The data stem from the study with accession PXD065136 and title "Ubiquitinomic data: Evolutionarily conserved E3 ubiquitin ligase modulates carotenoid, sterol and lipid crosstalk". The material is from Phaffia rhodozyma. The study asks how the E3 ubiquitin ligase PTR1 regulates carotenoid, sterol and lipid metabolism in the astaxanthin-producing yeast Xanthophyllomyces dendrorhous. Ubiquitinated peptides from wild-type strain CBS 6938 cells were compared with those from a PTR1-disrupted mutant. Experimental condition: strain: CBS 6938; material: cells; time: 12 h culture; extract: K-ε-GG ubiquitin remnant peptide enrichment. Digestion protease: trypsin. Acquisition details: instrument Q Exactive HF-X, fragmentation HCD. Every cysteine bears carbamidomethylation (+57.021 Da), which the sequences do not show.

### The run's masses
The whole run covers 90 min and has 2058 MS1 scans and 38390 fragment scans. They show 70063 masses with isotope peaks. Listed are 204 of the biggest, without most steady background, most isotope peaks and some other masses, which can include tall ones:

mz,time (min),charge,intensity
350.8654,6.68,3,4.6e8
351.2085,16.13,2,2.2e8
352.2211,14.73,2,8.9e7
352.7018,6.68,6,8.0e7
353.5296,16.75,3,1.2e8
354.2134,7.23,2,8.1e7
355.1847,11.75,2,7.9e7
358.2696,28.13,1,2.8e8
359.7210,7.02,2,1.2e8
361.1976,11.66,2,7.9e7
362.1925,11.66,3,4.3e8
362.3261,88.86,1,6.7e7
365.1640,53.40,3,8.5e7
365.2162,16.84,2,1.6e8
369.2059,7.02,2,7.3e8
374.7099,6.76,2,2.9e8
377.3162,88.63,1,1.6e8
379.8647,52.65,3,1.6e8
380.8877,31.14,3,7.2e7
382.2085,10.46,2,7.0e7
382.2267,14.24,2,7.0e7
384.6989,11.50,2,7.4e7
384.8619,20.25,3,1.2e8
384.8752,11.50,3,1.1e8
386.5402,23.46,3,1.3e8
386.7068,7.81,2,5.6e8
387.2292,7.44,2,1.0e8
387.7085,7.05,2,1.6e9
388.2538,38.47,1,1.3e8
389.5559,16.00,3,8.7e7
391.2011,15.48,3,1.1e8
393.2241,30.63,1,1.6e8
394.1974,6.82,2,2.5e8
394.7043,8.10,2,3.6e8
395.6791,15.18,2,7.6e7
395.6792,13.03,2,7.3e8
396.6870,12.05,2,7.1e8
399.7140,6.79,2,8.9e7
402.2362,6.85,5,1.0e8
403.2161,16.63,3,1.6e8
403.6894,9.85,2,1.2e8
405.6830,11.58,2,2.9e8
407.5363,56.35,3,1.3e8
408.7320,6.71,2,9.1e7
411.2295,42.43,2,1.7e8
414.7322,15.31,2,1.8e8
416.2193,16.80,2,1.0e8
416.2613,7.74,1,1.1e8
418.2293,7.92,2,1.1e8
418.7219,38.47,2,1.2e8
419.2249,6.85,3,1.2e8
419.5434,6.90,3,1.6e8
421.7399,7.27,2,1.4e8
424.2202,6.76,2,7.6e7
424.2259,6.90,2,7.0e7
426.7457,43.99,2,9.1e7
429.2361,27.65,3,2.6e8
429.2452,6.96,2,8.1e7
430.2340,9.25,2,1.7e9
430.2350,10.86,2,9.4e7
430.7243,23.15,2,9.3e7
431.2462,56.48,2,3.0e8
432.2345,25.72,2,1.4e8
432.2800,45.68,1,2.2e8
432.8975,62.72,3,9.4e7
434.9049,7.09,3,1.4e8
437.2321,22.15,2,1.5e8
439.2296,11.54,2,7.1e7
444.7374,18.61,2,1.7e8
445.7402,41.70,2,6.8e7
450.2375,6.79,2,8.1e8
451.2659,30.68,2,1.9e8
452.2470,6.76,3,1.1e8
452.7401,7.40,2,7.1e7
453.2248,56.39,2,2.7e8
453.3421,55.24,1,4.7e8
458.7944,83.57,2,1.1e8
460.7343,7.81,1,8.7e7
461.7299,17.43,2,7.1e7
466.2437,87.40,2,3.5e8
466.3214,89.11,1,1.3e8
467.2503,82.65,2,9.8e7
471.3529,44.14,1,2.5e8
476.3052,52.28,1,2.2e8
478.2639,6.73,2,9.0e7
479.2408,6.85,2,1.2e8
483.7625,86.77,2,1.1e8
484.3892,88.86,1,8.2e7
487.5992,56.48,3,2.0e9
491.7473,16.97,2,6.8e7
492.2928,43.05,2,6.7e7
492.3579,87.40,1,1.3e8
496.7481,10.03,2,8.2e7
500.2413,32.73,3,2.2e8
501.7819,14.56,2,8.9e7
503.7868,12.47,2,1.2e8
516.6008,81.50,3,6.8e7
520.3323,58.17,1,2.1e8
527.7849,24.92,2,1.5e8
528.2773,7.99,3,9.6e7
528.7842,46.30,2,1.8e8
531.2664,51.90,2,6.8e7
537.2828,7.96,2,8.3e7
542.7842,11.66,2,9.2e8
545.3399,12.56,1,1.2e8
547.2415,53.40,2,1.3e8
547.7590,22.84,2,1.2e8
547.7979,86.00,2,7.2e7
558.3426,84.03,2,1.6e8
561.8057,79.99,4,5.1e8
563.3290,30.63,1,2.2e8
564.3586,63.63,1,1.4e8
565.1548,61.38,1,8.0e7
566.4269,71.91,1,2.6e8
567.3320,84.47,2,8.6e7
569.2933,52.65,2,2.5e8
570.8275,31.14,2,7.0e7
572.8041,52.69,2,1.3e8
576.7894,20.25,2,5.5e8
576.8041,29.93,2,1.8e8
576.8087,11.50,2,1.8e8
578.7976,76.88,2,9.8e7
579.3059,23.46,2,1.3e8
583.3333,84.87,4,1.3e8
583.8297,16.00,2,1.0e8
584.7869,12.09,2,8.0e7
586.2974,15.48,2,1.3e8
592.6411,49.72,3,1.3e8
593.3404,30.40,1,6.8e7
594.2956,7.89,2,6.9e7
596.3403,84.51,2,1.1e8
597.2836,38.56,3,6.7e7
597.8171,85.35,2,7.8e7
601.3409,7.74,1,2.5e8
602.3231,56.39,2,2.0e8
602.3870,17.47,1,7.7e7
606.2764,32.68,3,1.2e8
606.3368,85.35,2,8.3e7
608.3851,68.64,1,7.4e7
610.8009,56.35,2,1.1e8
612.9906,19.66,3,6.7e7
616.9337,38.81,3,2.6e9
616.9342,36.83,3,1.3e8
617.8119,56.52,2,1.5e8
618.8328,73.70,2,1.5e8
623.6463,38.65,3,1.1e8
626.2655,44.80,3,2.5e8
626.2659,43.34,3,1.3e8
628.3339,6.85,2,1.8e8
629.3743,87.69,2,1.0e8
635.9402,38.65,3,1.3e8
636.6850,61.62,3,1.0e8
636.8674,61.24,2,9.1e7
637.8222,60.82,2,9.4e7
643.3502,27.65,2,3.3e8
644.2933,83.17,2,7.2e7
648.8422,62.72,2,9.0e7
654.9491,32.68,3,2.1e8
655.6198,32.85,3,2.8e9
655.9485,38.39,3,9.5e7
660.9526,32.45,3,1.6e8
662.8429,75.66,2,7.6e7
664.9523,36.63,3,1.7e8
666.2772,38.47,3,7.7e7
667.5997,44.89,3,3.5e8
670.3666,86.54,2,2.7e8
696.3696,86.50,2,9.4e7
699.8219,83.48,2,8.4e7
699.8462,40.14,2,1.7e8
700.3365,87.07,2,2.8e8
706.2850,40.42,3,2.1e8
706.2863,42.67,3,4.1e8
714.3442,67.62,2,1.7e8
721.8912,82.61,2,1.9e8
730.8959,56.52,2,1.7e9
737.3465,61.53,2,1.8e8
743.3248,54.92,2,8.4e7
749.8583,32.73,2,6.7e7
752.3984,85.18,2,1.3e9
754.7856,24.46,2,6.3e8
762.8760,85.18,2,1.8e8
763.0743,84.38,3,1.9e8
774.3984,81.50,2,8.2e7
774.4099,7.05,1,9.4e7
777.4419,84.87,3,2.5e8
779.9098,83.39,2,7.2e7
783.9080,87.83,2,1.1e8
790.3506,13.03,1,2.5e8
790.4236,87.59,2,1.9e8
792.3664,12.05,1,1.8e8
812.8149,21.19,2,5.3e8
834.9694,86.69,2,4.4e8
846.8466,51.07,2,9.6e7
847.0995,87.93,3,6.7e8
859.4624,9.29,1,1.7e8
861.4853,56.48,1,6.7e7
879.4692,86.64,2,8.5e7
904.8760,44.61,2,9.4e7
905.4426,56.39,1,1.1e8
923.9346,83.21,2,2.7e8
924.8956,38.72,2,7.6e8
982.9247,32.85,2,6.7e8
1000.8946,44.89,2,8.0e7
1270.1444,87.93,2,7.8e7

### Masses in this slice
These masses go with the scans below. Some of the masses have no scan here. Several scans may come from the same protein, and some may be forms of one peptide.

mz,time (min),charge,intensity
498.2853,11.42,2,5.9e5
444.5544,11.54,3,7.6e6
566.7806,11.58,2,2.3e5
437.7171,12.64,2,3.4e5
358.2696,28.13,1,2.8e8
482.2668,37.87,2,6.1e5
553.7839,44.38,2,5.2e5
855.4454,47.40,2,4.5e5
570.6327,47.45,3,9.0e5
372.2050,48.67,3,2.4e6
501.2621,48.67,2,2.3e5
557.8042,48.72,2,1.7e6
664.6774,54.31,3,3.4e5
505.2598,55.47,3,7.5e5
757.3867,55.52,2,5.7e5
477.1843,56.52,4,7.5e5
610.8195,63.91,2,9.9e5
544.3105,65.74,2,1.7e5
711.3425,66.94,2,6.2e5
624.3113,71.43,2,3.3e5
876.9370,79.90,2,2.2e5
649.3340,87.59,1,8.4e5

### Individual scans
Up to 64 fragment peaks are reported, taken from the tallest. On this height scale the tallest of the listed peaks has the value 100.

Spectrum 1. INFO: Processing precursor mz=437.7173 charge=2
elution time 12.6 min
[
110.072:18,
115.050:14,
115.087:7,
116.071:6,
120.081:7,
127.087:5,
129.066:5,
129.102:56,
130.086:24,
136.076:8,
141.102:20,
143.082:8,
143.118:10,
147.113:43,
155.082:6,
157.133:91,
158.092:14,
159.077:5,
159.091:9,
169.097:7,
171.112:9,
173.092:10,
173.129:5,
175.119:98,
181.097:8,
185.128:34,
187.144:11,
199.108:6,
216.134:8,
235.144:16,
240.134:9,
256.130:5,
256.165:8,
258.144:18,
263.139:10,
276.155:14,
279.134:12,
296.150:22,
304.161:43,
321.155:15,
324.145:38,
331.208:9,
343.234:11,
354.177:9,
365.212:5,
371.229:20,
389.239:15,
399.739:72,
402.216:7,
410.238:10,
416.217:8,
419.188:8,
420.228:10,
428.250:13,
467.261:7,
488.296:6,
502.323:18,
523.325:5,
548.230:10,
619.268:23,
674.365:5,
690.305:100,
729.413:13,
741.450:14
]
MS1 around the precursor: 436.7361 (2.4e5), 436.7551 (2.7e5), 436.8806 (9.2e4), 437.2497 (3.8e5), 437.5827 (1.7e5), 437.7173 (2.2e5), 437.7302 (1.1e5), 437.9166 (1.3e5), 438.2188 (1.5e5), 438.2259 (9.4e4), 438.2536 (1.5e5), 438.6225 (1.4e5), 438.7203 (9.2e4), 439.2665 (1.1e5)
Call: AIAAEDER
Certainty: 0.99
Assignments:
175.119 → y1
304.161 → y2
419.188 → y3
548.230 → y4
619.268 → y5
690.305 → y6
185.128 → b2
256.165 → b3
158.092 → y1-17
157.133 → a2

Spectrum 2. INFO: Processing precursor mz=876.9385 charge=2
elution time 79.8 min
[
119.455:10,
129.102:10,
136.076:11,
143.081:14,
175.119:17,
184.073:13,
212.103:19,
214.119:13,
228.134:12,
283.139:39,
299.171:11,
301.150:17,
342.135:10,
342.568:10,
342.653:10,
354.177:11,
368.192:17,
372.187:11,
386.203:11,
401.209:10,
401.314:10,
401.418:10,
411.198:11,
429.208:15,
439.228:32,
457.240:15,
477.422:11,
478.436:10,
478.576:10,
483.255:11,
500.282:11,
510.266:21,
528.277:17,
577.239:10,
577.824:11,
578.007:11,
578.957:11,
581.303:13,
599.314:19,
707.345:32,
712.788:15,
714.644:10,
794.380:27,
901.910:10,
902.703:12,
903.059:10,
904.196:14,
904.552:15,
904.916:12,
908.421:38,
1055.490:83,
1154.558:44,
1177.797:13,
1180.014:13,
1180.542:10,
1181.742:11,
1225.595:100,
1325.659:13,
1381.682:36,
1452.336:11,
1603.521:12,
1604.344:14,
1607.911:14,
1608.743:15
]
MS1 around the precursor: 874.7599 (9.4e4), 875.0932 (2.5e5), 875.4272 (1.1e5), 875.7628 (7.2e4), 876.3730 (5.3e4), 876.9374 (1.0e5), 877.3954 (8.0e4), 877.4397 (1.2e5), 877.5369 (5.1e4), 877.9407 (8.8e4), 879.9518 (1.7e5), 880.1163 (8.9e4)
Call: AAASAGVAVFNSPFSNSR
Certainty: 0.99
Assignments:
175.119 → y1
707.345 → y6
794.380 → y7
908.421 → y8
1055.490 → y9
1154.558 → y10
1225.595 → y11
1381.682 → y13
143.081 → b2
214.119 → b3
301.150 → b4
372.187 → b5
429.208 → b6
528.277 → b7
599.314 → b8
283.139 → b4-18
354.177 → b5-18
411.198 → b6-18
510.266 → b7-18
581.303 → b8-18
500.282 → a7
228.134 → int(AGV)
299.171 → int(AGVA)

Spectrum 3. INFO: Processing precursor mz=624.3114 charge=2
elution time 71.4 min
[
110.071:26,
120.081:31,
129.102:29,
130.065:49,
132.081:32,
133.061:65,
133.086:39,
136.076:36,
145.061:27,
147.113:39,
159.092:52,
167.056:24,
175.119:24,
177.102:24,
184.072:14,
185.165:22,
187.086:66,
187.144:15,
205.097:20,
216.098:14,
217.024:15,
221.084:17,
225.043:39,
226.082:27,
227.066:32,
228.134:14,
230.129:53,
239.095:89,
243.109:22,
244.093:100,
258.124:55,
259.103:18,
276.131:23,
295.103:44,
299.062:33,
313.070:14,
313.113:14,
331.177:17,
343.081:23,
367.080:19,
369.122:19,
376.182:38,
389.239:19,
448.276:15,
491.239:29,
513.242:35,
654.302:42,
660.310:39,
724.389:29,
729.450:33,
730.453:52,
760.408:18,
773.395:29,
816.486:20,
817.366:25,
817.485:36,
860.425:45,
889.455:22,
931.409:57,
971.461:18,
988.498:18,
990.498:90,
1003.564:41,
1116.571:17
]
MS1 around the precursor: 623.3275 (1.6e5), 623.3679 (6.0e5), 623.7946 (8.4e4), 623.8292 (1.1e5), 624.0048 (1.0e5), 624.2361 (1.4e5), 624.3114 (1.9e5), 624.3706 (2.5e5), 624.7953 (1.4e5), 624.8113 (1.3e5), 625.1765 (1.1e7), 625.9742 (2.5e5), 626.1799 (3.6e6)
Call: AWTEEELLEK
Certainty: 0.99
Assignments:
147.113 → y1
389.239 → y3
760.408 → y6
889.455 → y7
990.498 → y8
258.124 → b2
129.102 → y1-18
230.129 → a2
331.177 → a3
159.092 → immonium W

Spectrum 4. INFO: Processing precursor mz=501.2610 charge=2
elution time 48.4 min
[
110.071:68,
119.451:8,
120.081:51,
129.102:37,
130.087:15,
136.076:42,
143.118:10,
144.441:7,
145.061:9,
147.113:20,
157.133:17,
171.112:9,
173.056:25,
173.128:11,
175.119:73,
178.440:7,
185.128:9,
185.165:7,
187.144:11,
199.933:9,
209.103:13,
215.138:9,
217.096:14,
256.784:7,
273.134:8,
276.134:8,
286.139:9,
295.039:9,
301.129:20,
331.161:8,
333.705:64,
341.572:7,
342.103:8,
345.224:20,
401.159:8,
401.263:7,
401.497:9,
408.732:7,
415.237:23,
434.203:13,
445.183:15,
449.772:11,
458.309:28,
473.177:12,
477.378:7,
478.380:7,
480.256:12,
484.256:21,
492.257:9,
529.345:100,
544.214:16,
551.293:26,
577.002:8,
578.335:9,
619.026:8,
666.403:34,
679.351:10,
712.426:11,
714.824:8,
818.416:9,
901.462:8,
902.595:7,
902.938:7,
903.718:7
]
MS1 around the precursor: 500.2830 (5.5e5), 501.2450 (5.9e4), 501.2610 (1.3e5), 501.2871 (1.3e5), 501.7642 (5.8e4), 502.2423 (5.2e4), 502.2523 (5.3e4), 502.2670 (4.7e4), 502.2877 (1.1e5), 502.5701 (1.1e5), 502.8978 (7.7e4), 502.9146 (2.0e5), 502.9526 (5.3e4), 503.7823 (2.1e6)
Call: GDYHAIGIR
Certainty: 0.99
Assignments:
175.119 → y1
345.224 → y3
458.309 → y4
529.345 → y5
666.403 → y6
333.705 → y6^2
415.237 → y7^2
173.056 → b2
473.177 → b4
544.214 → b5
145.061 → a2
445.183 → a4
492.257 → precursor-18^2
143.118 → int(IG-28)
157.133 → int(AI-28)
171.112 → int(IG)
185.128 → int(AI)
209.103 → int(HA)
273.134 → int(YH-28)
301.129 → int(YH)
110.071 → immonium H
136.076 → immonium Y

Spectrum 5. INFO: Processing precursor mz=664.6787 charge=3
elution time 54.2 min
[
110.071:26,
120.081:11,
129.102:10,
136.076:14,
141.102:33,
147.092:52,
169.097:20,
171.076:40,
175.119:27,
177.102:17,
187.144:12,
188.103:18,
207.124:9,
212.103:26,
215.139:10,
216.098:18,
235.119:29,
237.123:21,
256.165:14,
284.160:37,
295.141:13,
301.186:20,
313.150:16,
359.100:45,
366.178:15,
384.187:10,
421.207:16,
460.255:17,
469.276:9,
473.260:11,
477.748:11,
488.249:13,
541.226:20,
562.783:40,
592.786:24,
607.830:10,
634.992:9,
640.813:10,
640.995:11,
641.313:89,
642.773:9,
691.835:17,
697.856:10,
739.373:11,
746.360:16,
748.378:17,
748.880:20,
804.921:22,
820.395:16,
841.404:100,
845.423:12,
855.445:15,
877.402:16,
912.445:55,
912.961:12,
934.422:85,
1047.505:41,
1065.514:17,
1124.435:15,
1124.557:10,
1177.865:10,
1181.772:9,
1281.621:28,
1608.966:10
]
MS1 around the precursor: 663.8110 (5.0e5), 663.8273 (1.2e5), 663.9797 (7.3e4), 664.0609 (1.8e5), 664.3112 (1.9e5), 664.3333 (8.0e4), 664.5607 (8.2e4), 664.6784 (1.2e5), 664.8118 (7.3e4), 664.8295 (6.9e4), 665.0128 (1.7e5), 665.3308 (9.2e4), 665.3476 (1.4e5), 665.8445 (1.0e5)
Call: APNTILTPHIGGSTEEAQR
Certainty: 0.99
Assignments:
175.119 → y1
877.402 → y8
934.422 → y9
1047.505 → y10
592.786 → y11^2
1281.621 → y12
641.313 → y12^2
691.835 → y13^2
748.378 → y14^2
804.921 → y15^2
855.445 → y16^2
640.995 → y18^3
169.097 → b2
384.187 → b4
473.260 → b9^2
845.423 → b17^2
739.373 → y14-18^2
366.178 → b4-18
141.102 → a2
295.141 → int(PNT-18)
313.150 → int(PNT)
110.071 → immonium H
748.880 → y14^2 13C

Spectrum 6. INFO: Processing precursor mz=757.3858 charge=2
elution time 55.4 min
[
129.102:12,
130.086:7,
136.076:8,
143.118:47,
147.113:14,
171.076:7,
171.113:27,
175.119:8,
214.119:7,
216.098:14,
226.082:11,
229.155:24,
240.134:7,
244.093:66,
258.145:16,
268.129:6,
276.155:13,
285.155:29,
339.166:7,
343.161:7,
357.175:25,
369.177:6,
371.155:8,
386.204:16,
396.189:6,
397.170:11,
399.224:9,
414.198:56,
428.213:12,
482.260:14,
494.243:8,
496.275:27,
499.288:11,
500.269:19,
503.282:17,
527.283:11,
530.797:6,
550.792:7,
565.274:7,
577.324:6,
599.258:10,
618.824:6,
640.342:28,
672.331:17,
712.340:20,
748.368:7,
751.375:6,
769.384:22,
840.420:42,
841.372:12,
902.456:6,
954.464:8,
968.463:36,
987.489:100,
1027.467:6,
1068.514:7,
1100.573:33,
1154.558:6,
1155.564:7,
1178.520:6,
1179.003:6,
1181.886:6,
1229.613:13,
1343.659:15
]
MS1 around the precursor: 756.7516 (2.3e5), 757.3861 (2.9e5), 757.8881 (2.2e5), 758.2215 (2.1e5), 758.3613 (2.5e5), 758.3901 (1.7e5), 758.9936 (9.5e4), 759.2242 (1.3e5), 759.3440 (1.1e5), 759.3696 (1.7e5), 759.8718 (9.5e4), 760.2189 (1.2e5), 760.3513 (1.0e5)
Call: AVNEIFAEHNIEK
Certainty: 0.99
Assignments:
147.113 → y1
276.155 → y2
503.282 → y4
640.342 → y5
769.384 → y6
840.420 → y7
987.489 → y8
494.243 → y8^2
1100.573 → y9
550.792 → y9^2
1229.613 → y10
1343.659 → y11
672.331 → y11^2
171.113 → b2
285.155 → b3
414.198 → b4
527.283 → b5
129.102 → y1-18
130.086 → y1-17
258.145 → y2-18
751.375 → y6-18
268.129 → b3-17
396.189 → b4-18
397.170 → b4-17
143.118 → a2
386.204 → a4
499.288 → a5
214.119 → int(VN)
216.098 → int(NE-28)
226.082 → int(NE-18)
244.093 → int(NE)
339.166 → int(NEI-18)
343.161 → int(VNE)
357.175 → int(NEI)

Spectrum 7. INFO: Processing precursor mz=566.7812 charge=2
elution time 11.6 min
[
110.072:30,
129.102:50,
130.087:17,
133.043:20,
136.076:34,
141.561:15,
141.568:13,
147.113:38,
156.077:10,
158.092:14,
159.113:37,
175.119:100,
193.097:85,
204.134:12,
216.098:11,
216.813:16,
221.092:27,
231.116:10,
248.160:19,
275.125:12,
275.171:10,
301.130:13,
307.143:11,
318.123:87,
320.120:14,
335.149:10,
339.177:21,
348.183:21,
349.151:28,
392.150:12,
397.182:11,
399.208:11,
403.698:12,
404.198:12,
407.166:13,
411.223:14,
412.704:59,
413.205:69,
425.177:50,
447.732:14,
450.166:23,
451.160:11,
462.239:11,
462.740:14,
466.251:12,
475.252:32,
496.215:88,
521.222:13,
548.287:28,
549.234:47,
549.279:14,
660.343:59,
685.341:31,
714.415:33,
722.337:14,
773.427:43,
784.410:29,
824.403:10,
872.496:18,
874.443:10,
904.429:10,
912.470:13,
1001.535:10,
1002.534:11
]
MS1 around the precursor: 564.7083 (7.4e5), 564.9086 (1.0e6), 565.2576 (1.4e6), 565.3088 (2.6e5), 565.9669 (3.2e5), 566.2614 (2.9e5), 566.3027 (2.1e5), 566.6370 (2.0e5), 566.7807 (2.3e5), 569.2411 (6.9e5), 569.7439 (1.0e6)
Call: GYQVHHYTK
Certainty: 0.99
Assignments:
147.113 → y1
248.160 → y2
411.223 → y3
548.287 → y4
685.341 → y5
784.410 → y6
912.470 → y7
221.092 → b2
349.151 → b3
722.337 → b6
129.102 → y1-18
130.087 → y1-17
447.732 → y7-18^2
193.097 → a2
110.072 → immonium H
136.076 → immonium Y

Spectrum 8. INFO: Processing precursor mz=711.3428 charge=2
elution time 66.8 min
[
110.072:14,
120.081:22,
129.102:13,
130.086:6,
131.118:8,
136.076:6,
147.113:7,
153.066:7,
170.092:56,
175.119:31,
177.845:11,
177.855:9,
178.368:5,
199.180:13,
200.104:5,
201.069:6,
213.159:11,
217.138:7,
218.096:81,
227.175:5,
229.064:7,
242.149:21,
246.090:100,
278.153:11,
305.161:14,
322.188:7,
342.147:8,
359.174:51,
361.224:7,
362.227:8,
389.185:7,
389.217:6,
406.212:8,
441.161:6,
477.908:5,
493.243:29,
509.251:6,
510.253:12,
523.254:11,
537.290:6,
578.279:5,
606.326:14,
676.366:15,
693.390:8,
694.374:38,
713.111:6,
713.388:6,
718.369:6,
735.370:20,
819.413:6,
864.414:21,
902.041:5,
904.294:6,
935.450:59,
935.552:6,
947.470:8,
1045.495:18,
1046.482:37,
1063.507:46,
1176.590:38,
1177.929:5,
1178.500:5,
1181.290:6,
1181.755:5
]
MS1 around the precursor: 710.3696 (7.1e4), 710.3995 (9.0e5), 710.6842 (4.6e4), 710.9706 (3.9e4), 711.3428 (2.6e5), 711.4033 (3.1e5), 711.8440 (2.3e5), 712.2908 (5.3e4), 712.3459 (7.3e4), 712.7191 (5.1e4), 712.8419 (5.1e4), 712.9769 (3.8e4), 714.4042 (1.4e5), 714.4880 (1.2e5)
Call: NMIQAEELSQMK
Certainty: 0.99
Assignments:
147.113 → y1
278.153 → y2
406.212 → y3
493.243 → y4
606.326 → y5
735.370 → y6
864.414 → y7
935.450 → y8
1063.507 → y9
1176.590 → y10
246.090 → b2
359.174 → b3
129.102 → y1-18
130.086 → y1-17
389.185 → y3-17
1045.495 → y9-18
1046.482 → y9-17
523.254 → y9-18^2
229.064 → b2-17
342.147 → b3-17
218.096 → a2
200.104 → int(QA)
242.149 → int(IQ)

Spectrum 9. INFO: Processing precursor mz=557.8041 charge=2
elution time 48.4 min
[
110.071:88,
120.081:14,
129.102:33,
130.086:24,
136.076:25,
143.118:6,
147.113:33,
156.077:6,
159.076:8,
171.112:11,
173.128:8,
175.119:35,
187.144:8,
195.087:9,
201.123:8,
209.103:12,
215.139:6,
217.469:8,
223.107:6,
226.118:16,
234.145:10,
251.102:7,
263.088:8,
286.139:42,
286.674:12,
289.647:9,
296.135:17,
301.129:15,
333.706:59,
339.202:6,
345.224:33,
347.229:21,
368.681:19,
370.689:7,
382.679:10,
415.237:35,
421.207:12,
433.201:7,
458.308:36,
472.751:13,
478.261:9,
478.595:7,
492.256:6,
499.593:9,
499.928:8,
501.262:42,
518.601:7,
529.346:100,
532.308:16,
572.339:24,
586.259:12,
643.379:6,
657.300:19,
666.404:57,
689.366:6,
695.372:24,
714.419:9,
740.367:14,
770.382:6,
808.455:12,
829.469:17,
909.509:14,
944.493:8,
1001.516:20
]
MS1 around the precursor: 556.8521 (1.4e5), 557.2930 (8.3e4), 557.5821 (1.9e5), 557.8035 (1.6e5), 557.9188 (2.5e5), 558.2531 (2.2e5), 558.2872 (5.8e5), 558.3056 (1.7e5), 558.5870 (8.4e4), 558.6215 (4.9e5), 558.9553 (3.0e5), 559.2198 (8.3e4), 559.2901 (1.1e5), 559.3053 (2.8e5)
Against scan 4, the neutral mass is about 113.09 Da heavier. Shared peaks include scan 4's y1, y3, y4, y5, y6, y6^2 and y7^2. Moved by the same mass: scan 4's b2 to 286.139 (b3 here), b4 to 586.259 (b5 here), b5 to 657.300 (b6 here).
Call: LGDYHAIGIR
Certainty: 0.99
Assignments:
175.119 → y1
345.224 → y3
458.308 → y4
529.346 → y5
666.404 → y6
333.706 → y6^2
829.469 → y7
415.237 → y7^2
944.493 → y8
472.751 → y8^2
1001.516 → y9
501.262 → y9^2
171.112 → b2
286.139 → b3
586.259 → b5
657.300 → b6
770.382 → b7
492.256 → y9-18^2
143.118 → a2
209.103 → int(HA)
301.129 → int(YH)
110.071 → immonium H
136.076 → immonium Y

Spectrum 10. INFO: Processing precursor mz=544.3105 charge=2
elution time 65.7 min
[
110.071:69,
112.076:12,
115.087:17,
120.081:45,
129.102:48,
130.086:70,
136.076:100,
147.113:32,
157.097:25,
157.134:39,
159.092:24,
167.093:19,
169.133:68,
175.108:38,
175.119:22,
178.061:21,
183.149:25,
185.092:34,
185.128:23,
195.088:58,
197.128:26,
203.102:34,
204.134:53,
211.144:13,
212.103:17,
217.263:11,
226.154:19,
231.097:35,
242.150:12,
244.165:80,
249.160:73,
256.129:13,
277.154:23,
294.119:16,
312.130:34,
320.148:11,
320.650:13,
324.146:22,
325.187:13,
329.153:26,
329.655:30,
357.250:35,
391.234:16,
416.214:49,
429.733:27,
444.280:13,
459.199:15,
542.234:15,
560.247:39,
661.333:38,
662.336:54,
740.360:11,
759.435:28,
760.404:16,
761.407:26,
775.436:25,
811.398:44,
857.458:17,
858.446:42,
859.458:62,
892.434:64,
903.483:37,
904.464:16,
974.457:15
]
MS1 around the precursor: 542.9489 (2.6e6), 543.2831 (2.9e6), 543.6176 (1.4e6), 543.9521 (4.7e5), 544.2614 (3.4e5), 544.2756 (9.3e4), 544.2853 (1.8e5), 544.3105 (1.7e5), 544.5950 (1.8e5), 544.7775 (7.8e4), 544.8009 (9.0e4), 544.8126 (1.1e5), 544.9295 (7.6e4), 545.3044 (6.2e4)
Call: LAGAAVDVFPK
Certainty: 0.99
Assignments:
147.113 → y1
244.165 → y2
391.234 → y3
775.436 → y7
185.128 → b2
242.150 → b3
129.102 → y1-18
130.086 → y1-17
226.154 → y2-18
157.134 → a2
120.081 → immonium F

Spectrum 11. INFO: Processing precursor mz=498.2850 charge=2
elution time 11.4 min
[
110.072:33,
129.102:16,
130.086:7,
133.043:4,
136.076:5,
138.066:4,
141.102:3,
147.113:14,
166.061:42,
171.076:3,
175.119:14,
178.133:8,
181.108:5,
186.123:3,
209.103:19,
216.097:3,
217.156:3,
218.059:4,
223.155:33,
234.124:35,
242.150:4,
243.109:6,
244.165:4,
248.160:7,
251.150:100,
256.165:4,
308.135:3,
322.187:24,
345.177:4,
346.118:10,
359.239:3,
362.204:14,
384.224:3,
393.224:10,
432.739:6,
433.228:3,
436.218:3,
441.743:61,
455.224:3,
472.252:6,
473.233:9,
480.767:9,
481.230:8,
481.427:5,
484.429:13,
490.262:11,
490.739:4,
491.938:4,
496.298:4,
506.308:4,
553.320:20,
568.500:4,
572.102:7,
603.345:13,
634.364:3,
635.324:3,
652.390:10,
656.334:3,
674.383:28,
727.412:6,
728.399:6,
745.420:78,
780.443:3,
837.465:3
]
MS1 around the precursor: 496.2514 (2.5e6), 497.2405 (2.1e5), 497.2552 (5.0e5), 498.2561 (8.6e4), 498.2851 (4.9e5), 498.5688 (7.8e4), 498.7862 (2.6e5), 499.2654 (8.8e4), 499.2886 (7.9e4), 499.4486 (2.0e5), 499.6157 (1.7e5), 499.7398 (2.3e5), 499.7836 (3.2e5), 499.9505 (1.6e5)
Call: LHAAIQNTK
Certainty: 0.99
Assignments:
147.113 → y1
248.160 → y2
362.204 → y3
490.262 → y4
603.345 → y5
674.383 → y6
745.420 → y7
441.743 → y8^2
251.150 → b2
322.187 → b3
393.224 → b4
506.308 → b5
634.364 → b6
129.102 → y1-18
130.086 → y1-17
345.177 → y3-17
472.252 → y4-18
473.233 → y4-17
727.412 → y7-18
728.399 → y7-17
432.739 → y8-18^2
433.228 → y8-17^2
223.155 → a2
181.108 → int(HA-28)
209.103 → int(HA)
216.097 → int(NT)
242.150 → int(IQ)
243.109 → int(QN)
256.165 → int(AAI)
384.224 → int(AAIQ)
110.072 → immonium H

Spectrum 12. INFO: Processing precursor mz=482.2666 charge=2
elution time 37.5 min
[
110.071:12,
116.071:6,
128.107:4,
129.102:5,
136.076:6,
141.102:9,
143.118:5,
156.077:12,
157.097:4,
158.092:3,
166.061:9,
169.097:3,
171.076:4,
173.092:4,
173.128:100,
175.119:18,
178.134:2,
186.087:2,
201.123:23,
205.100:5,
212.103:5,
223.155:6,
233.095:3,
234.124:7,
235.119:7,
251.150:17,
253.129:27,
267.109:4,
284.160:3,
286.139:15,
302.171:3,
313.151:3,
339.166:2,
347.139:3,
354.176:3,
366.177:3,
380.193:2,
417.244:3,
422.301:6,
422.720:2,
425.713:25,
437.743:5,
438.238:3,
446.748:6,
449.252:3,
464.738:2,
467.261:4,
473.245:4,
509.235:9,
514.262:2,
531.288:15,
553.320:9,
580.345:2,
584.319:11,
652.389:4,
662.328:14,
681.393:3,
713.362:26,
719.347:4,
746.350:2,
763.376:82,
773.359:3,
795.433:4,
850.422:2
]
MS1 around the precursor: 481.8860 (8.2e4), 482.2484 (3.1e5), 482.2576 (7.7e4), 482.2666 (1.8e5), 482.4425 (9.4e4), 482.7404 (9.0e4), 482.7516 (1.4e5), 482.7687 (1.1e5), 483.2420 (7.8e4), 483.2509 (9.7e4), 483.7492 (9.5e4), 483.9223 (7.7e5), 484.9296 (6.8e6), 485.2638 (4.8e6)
Call: APNTILTPH
Certainty: 0.99
Assignments:
156.077 → y1
253.129 → y2
354.176 → y3
467.261 → y4
580.345 → y5
681.393 → y6
795.433 → y7
446.748 → y8^2
169.097 → b2
235.119 → y2-18
449.252 → y4-18
437.743 → y8-18^2
438.238 → y8-17^2
366.177 → b4-18
141.102 → a2
110.071 → immonium H

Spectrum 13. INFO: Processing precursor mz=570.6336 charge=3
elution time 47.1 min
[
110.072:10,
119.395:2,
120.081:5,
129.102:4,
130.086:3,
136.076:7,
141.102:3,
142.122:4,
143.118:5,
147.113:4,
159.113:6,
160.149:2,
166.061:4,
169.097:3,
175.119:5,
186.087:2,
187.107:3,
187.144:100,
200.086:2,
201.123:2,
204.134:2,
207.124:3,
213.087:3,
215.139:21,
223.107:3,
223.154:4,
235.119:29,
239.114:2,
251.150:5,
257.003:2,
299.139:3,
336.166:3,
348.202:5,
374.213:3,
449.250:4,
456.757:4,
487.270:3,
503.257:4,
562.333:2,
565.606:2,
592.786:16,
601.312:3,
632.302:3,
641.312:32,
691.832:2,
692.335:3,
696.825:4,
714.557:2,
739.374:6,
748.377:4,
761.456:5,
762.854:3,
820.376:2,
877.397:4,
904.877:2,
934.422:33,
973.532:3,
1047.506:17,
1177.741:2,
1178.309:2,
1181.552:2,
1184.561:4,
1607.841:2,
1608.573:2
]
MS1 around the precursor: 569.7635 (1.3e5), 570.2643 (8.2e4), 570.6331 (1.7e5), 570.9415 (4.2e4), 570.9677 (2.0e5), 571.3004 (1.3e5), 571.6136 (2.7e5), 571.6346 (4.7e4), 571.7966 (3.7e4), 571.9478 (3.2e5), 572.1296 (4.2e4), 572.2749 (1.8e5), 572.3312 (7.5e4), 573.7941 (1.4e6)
Compared with scan 5, this peptide measures about 282.14 Da lighter. Recurring here: that scan's y1, y8, y9, y10, y11^2, y12^2, y13^2 and y14^2.
Call: TILTPHIGGSTEEAQR
Certainty: 0.99
Assignments:
175.119 → y1
374.213 → y3
503.257 → y4
632.302 → y5
820.376 → y7
877.397 → y8
934.422 → y9
1047.506 → y10
1184.561 → y11
592.786 → y11^2
641.312 → y12^2
691.832 → y13^2
748.377 → y14^2
215.139 → b2
739.374 → y14-18^2
187.144 → a2
207.124 → int(PH-28)
223.154 → int(HI-28)
235.119 → int(PH)
251.150 → int(HI)
336.166 → int(TPH)
348.202 → int(PHI)
449.250 → int(LTPH)
110.072 → immonium H
692.335 → y13^2 13C

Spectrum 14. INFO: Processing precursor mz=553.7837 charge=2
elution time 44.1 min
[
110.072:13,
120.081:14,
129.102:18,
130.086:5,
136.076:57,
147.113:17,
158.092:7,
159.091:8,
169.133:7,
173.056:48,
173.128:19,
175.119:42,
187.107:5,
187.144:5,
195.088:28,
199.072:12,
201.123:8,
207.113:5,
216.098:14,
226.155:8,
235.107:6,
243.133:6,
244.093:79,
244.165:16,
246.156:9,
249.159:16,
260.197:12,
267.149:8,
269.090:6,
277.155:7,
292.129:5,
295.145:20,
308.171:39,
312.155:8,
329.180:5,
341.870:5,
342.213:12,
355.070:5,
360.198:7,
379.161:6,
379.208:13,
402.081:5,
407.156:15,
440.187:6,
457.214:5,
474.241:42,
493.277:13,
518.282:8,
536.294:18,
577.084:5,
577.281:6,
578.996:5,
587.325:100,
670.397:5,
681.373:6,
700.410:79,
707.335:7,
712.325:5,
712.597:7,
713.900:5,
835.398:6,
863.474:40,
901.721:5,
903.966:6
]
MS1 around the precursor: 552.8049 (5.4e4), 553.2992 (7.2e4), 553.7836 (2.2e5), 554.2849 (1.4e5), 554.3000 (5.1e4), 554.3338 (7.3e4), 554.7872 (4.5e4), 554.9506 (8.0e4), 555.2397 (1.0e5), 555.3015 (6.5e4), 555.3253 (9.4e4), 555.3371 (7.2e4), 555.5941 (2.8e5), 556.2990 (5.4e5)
Call: DGAYLINNAR
Certainty: 0.99
Assignments:
175.119 → y1
246.156 → y2
360.198 → y3
474.241 → y4
587.325 → y5
700.410 → y6
863.474 → y7
173.056 → b2
244.093 → b3
407.156 → b4
158.092 → y1-17
457.214 → y4-17
216.098 → a3
379.161 → a4
207.113 → int(AY-28)
235.107 → int(AY)
249.159 → int(YL-28)
277.155 → int(YL)
292.129 → int(GAY)
136.076 → immonium Y

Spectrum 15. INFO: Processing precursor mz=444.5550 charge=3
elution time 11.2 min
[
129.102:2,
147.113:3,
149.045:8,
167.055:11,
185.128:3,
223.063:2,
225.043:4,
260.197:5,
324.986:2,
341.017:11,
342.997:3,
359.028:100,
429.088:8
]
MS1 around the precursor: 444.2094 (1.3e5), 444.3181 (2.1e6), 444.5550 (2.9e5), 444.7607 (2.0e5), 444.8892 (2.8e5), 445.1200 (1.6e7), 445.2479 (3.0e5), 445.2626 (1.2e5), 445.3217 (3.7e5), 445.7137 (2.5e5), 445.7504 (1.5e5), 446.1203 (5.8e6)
Call: AQGYQVHHYTK
Certainty: 0.60
Assignments:
147.113 → y1
129.102 → y1-18

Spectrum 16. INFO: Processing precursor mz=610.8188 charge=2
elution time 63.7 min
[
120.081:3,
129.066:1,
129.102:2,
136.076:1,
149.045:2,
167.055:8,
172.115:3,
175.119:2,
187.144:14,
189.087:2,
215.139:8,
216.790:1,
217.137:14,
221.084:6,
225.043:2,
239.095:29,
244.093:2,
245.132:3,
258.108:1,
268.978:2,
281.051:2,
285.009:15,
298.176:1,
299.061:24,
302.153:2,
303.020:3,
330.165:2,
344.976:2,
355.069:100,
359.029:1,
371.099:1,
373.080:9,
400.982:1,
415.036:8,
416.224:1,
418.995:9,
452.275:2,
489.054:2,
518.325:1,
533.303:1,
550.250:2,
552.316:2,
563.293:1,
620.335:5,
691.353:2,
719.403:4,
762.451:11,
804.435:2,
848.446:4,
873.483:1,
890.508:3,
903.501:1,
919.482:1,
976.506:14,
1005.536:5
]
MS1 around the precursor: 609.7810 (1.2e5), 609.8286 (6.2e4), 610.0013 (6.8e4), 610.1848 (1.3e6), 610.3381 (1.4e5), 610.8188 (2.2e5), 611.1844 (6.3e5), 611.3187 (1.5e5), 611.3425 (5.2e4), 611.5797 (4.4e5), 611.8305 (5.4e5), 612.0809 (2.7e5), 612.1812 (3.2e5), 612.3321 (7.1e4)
Call: MIGAEVSSALSR
Certainty: 0.90
Assignments:
175.119 → y1
533.303 → y5
620.335 → y6
719.403 → y7
848.446 → y8
919.482 → y9
976.506 → y10
245.132 → b2
302.153 → b3
217.137 → a2
Probable second peptide in the scan: TLDQPIYLTR/2 at m/z 610.34, with b2 215.139, b3 330.165, y4 552.316, y6 762.451, y7 890.508, y8 1005.536

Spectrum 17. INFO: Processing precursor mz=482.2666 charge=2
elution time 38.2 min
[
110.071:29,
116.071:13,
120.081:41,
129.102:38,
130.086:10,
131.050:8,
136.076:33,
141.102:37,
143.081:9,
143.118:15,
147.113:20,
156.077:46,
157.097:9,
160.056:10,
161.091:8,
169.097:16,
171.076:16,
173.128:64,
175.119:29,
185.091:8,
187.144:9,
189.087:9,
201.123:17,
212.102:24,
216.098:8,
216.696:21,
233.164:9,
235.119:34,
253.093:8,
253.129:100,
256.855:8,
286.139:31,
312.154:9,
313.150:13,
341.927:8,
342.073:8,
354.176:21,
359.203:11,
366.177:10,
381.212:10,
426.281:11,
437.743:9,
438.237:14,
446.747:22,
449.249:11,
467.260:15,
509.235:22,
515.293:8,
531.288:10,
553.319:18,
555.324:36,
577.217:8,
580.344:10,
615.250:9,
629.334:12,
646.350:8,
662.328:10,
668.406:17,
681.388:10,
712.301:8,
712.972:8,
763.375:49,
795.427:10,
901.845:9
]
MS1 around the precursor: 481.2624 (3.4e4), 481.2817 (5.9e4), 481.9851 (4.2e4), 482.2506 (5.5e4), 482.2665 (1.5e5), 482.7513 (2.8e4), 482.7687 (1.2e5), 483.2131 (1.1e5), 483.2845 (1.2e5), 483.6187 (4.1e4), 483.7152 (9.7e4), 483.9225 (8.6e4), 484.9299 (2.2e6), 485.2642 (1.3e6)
The same precursor as scan 12. Recurring here: scan 12's y1, y2, y3, y4, y5, y6, y7 and y8^2.
Call: APNTILTPH
Certainty: 0.99
Assignments:
156.077 → y1
253.129 → y2
354.176 → y3
467.260 → y4
580.344 → y5
681.388 → y6
795.427 → y7
446.747 → y8^2
169.097 → b2
235.119 → y2-18
449.249 → y4-18
437.743 → y8-18^2
438.237 → y8-17^2
366.177 → b4-18
141.102 → a2
313.150 → int(PNT)
110.071 → immonium H

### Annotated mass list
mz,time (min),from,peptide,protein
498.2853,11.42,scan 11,LHAAIQNTK,phosphoglycerate dehydrogenase (A0A0F7SJS4)
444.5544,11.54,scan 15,AQGYQVHHYTK (uncertain),"phosphoglycerate dehydrogenase (A0A0F7SJS4), if the peptide is right"
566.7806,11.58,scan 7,GYQVHHYTK,phosphoglycerate dehydrogenase (A0A0F7SJS4)
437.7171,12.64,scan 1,AIAAEDER,phosphoglycerate dehydrogenase (A0A0F7SJS4)
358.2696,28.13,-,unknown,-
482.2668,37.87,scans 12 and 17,APNTILTPH,phosphoglycerate dehydrogenase (A0A0F7SJS4)
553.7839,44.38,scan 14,DGAYLINNAR,phosphoglycerate dehydrogenase (A0A0F7SJS4)
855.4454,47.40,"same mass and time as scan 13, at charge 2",TILTPHIGGSTEEAQR,phosphoglycerate dehydrogenase (A0A0F7SJS4)
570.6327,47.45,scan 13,TILTPHIGGSTEEAQR,phosphoglycerate dehydrogenase (A0A0F7SJS4)
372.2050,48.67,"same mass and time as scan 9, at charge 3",LGDYHAIGIR,phosphoglycerate dehydrogenase (A0A0F7SJS4)
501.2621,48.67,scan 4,GDYHAIGIR,phosphoglycerate dehydrogenase (A0A0F7SJS4)
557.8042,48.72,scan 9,LGDYHAIGIR,phosphoglycerate dehydrogenase (A0A0F7SJS4)
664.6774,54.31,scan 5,APNTILTPHIGGSTEEAQR,phosphoglycerate dehydrogenase (A0A0F7SJS4)
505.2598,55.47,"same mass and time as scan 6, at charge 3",AVNEIFAEHNIEK,phosphoglycerate dehydrogenase (A0A0F7SJS4)
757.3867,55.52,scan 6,AVNEIFAEHNIEK,phosphoglycerate dehydrogenase (A0A0F7SJS4)
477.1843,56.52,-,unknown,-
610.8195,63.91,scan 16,MIGAEVSSALSR,phosphoglycerate dehydrogenase (A0A0F7SJS4)
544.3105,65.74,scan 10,LAGAAVDVFPK,phosphoglycerate dehydrogenase (A0A0F7SJS4)
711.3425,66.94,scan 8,NMIQAEELSQMK,phosphoglycerate dehydrogenase (A0A0F7SJS4)
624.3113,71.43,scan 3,AWTEEELLEK,phosphoglycerate dehydrogenase (A0A0F7SJS4)
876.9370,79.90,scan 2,AAASAGVAVFNSPFSNSR,phosphoglycerate dehydrogenase (A0A0F7SJS4)
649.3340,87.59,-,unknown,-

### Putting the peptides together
- Scans 1, 2, 3, 4, 5, 6, 7, 8, 9, 10, 11, 12, 13, 14, 16 and 17: 15 peptides of phosphoglycerate dehydrogenase (A0A0F7SJS4, Phaffia rhodozyma). These scans cover residues 120-148, 181-198, 307-328, 346-356, 380-410, 430-437, 454-466 and 493-501 of its 510 residues. Scan 15 may belong here too.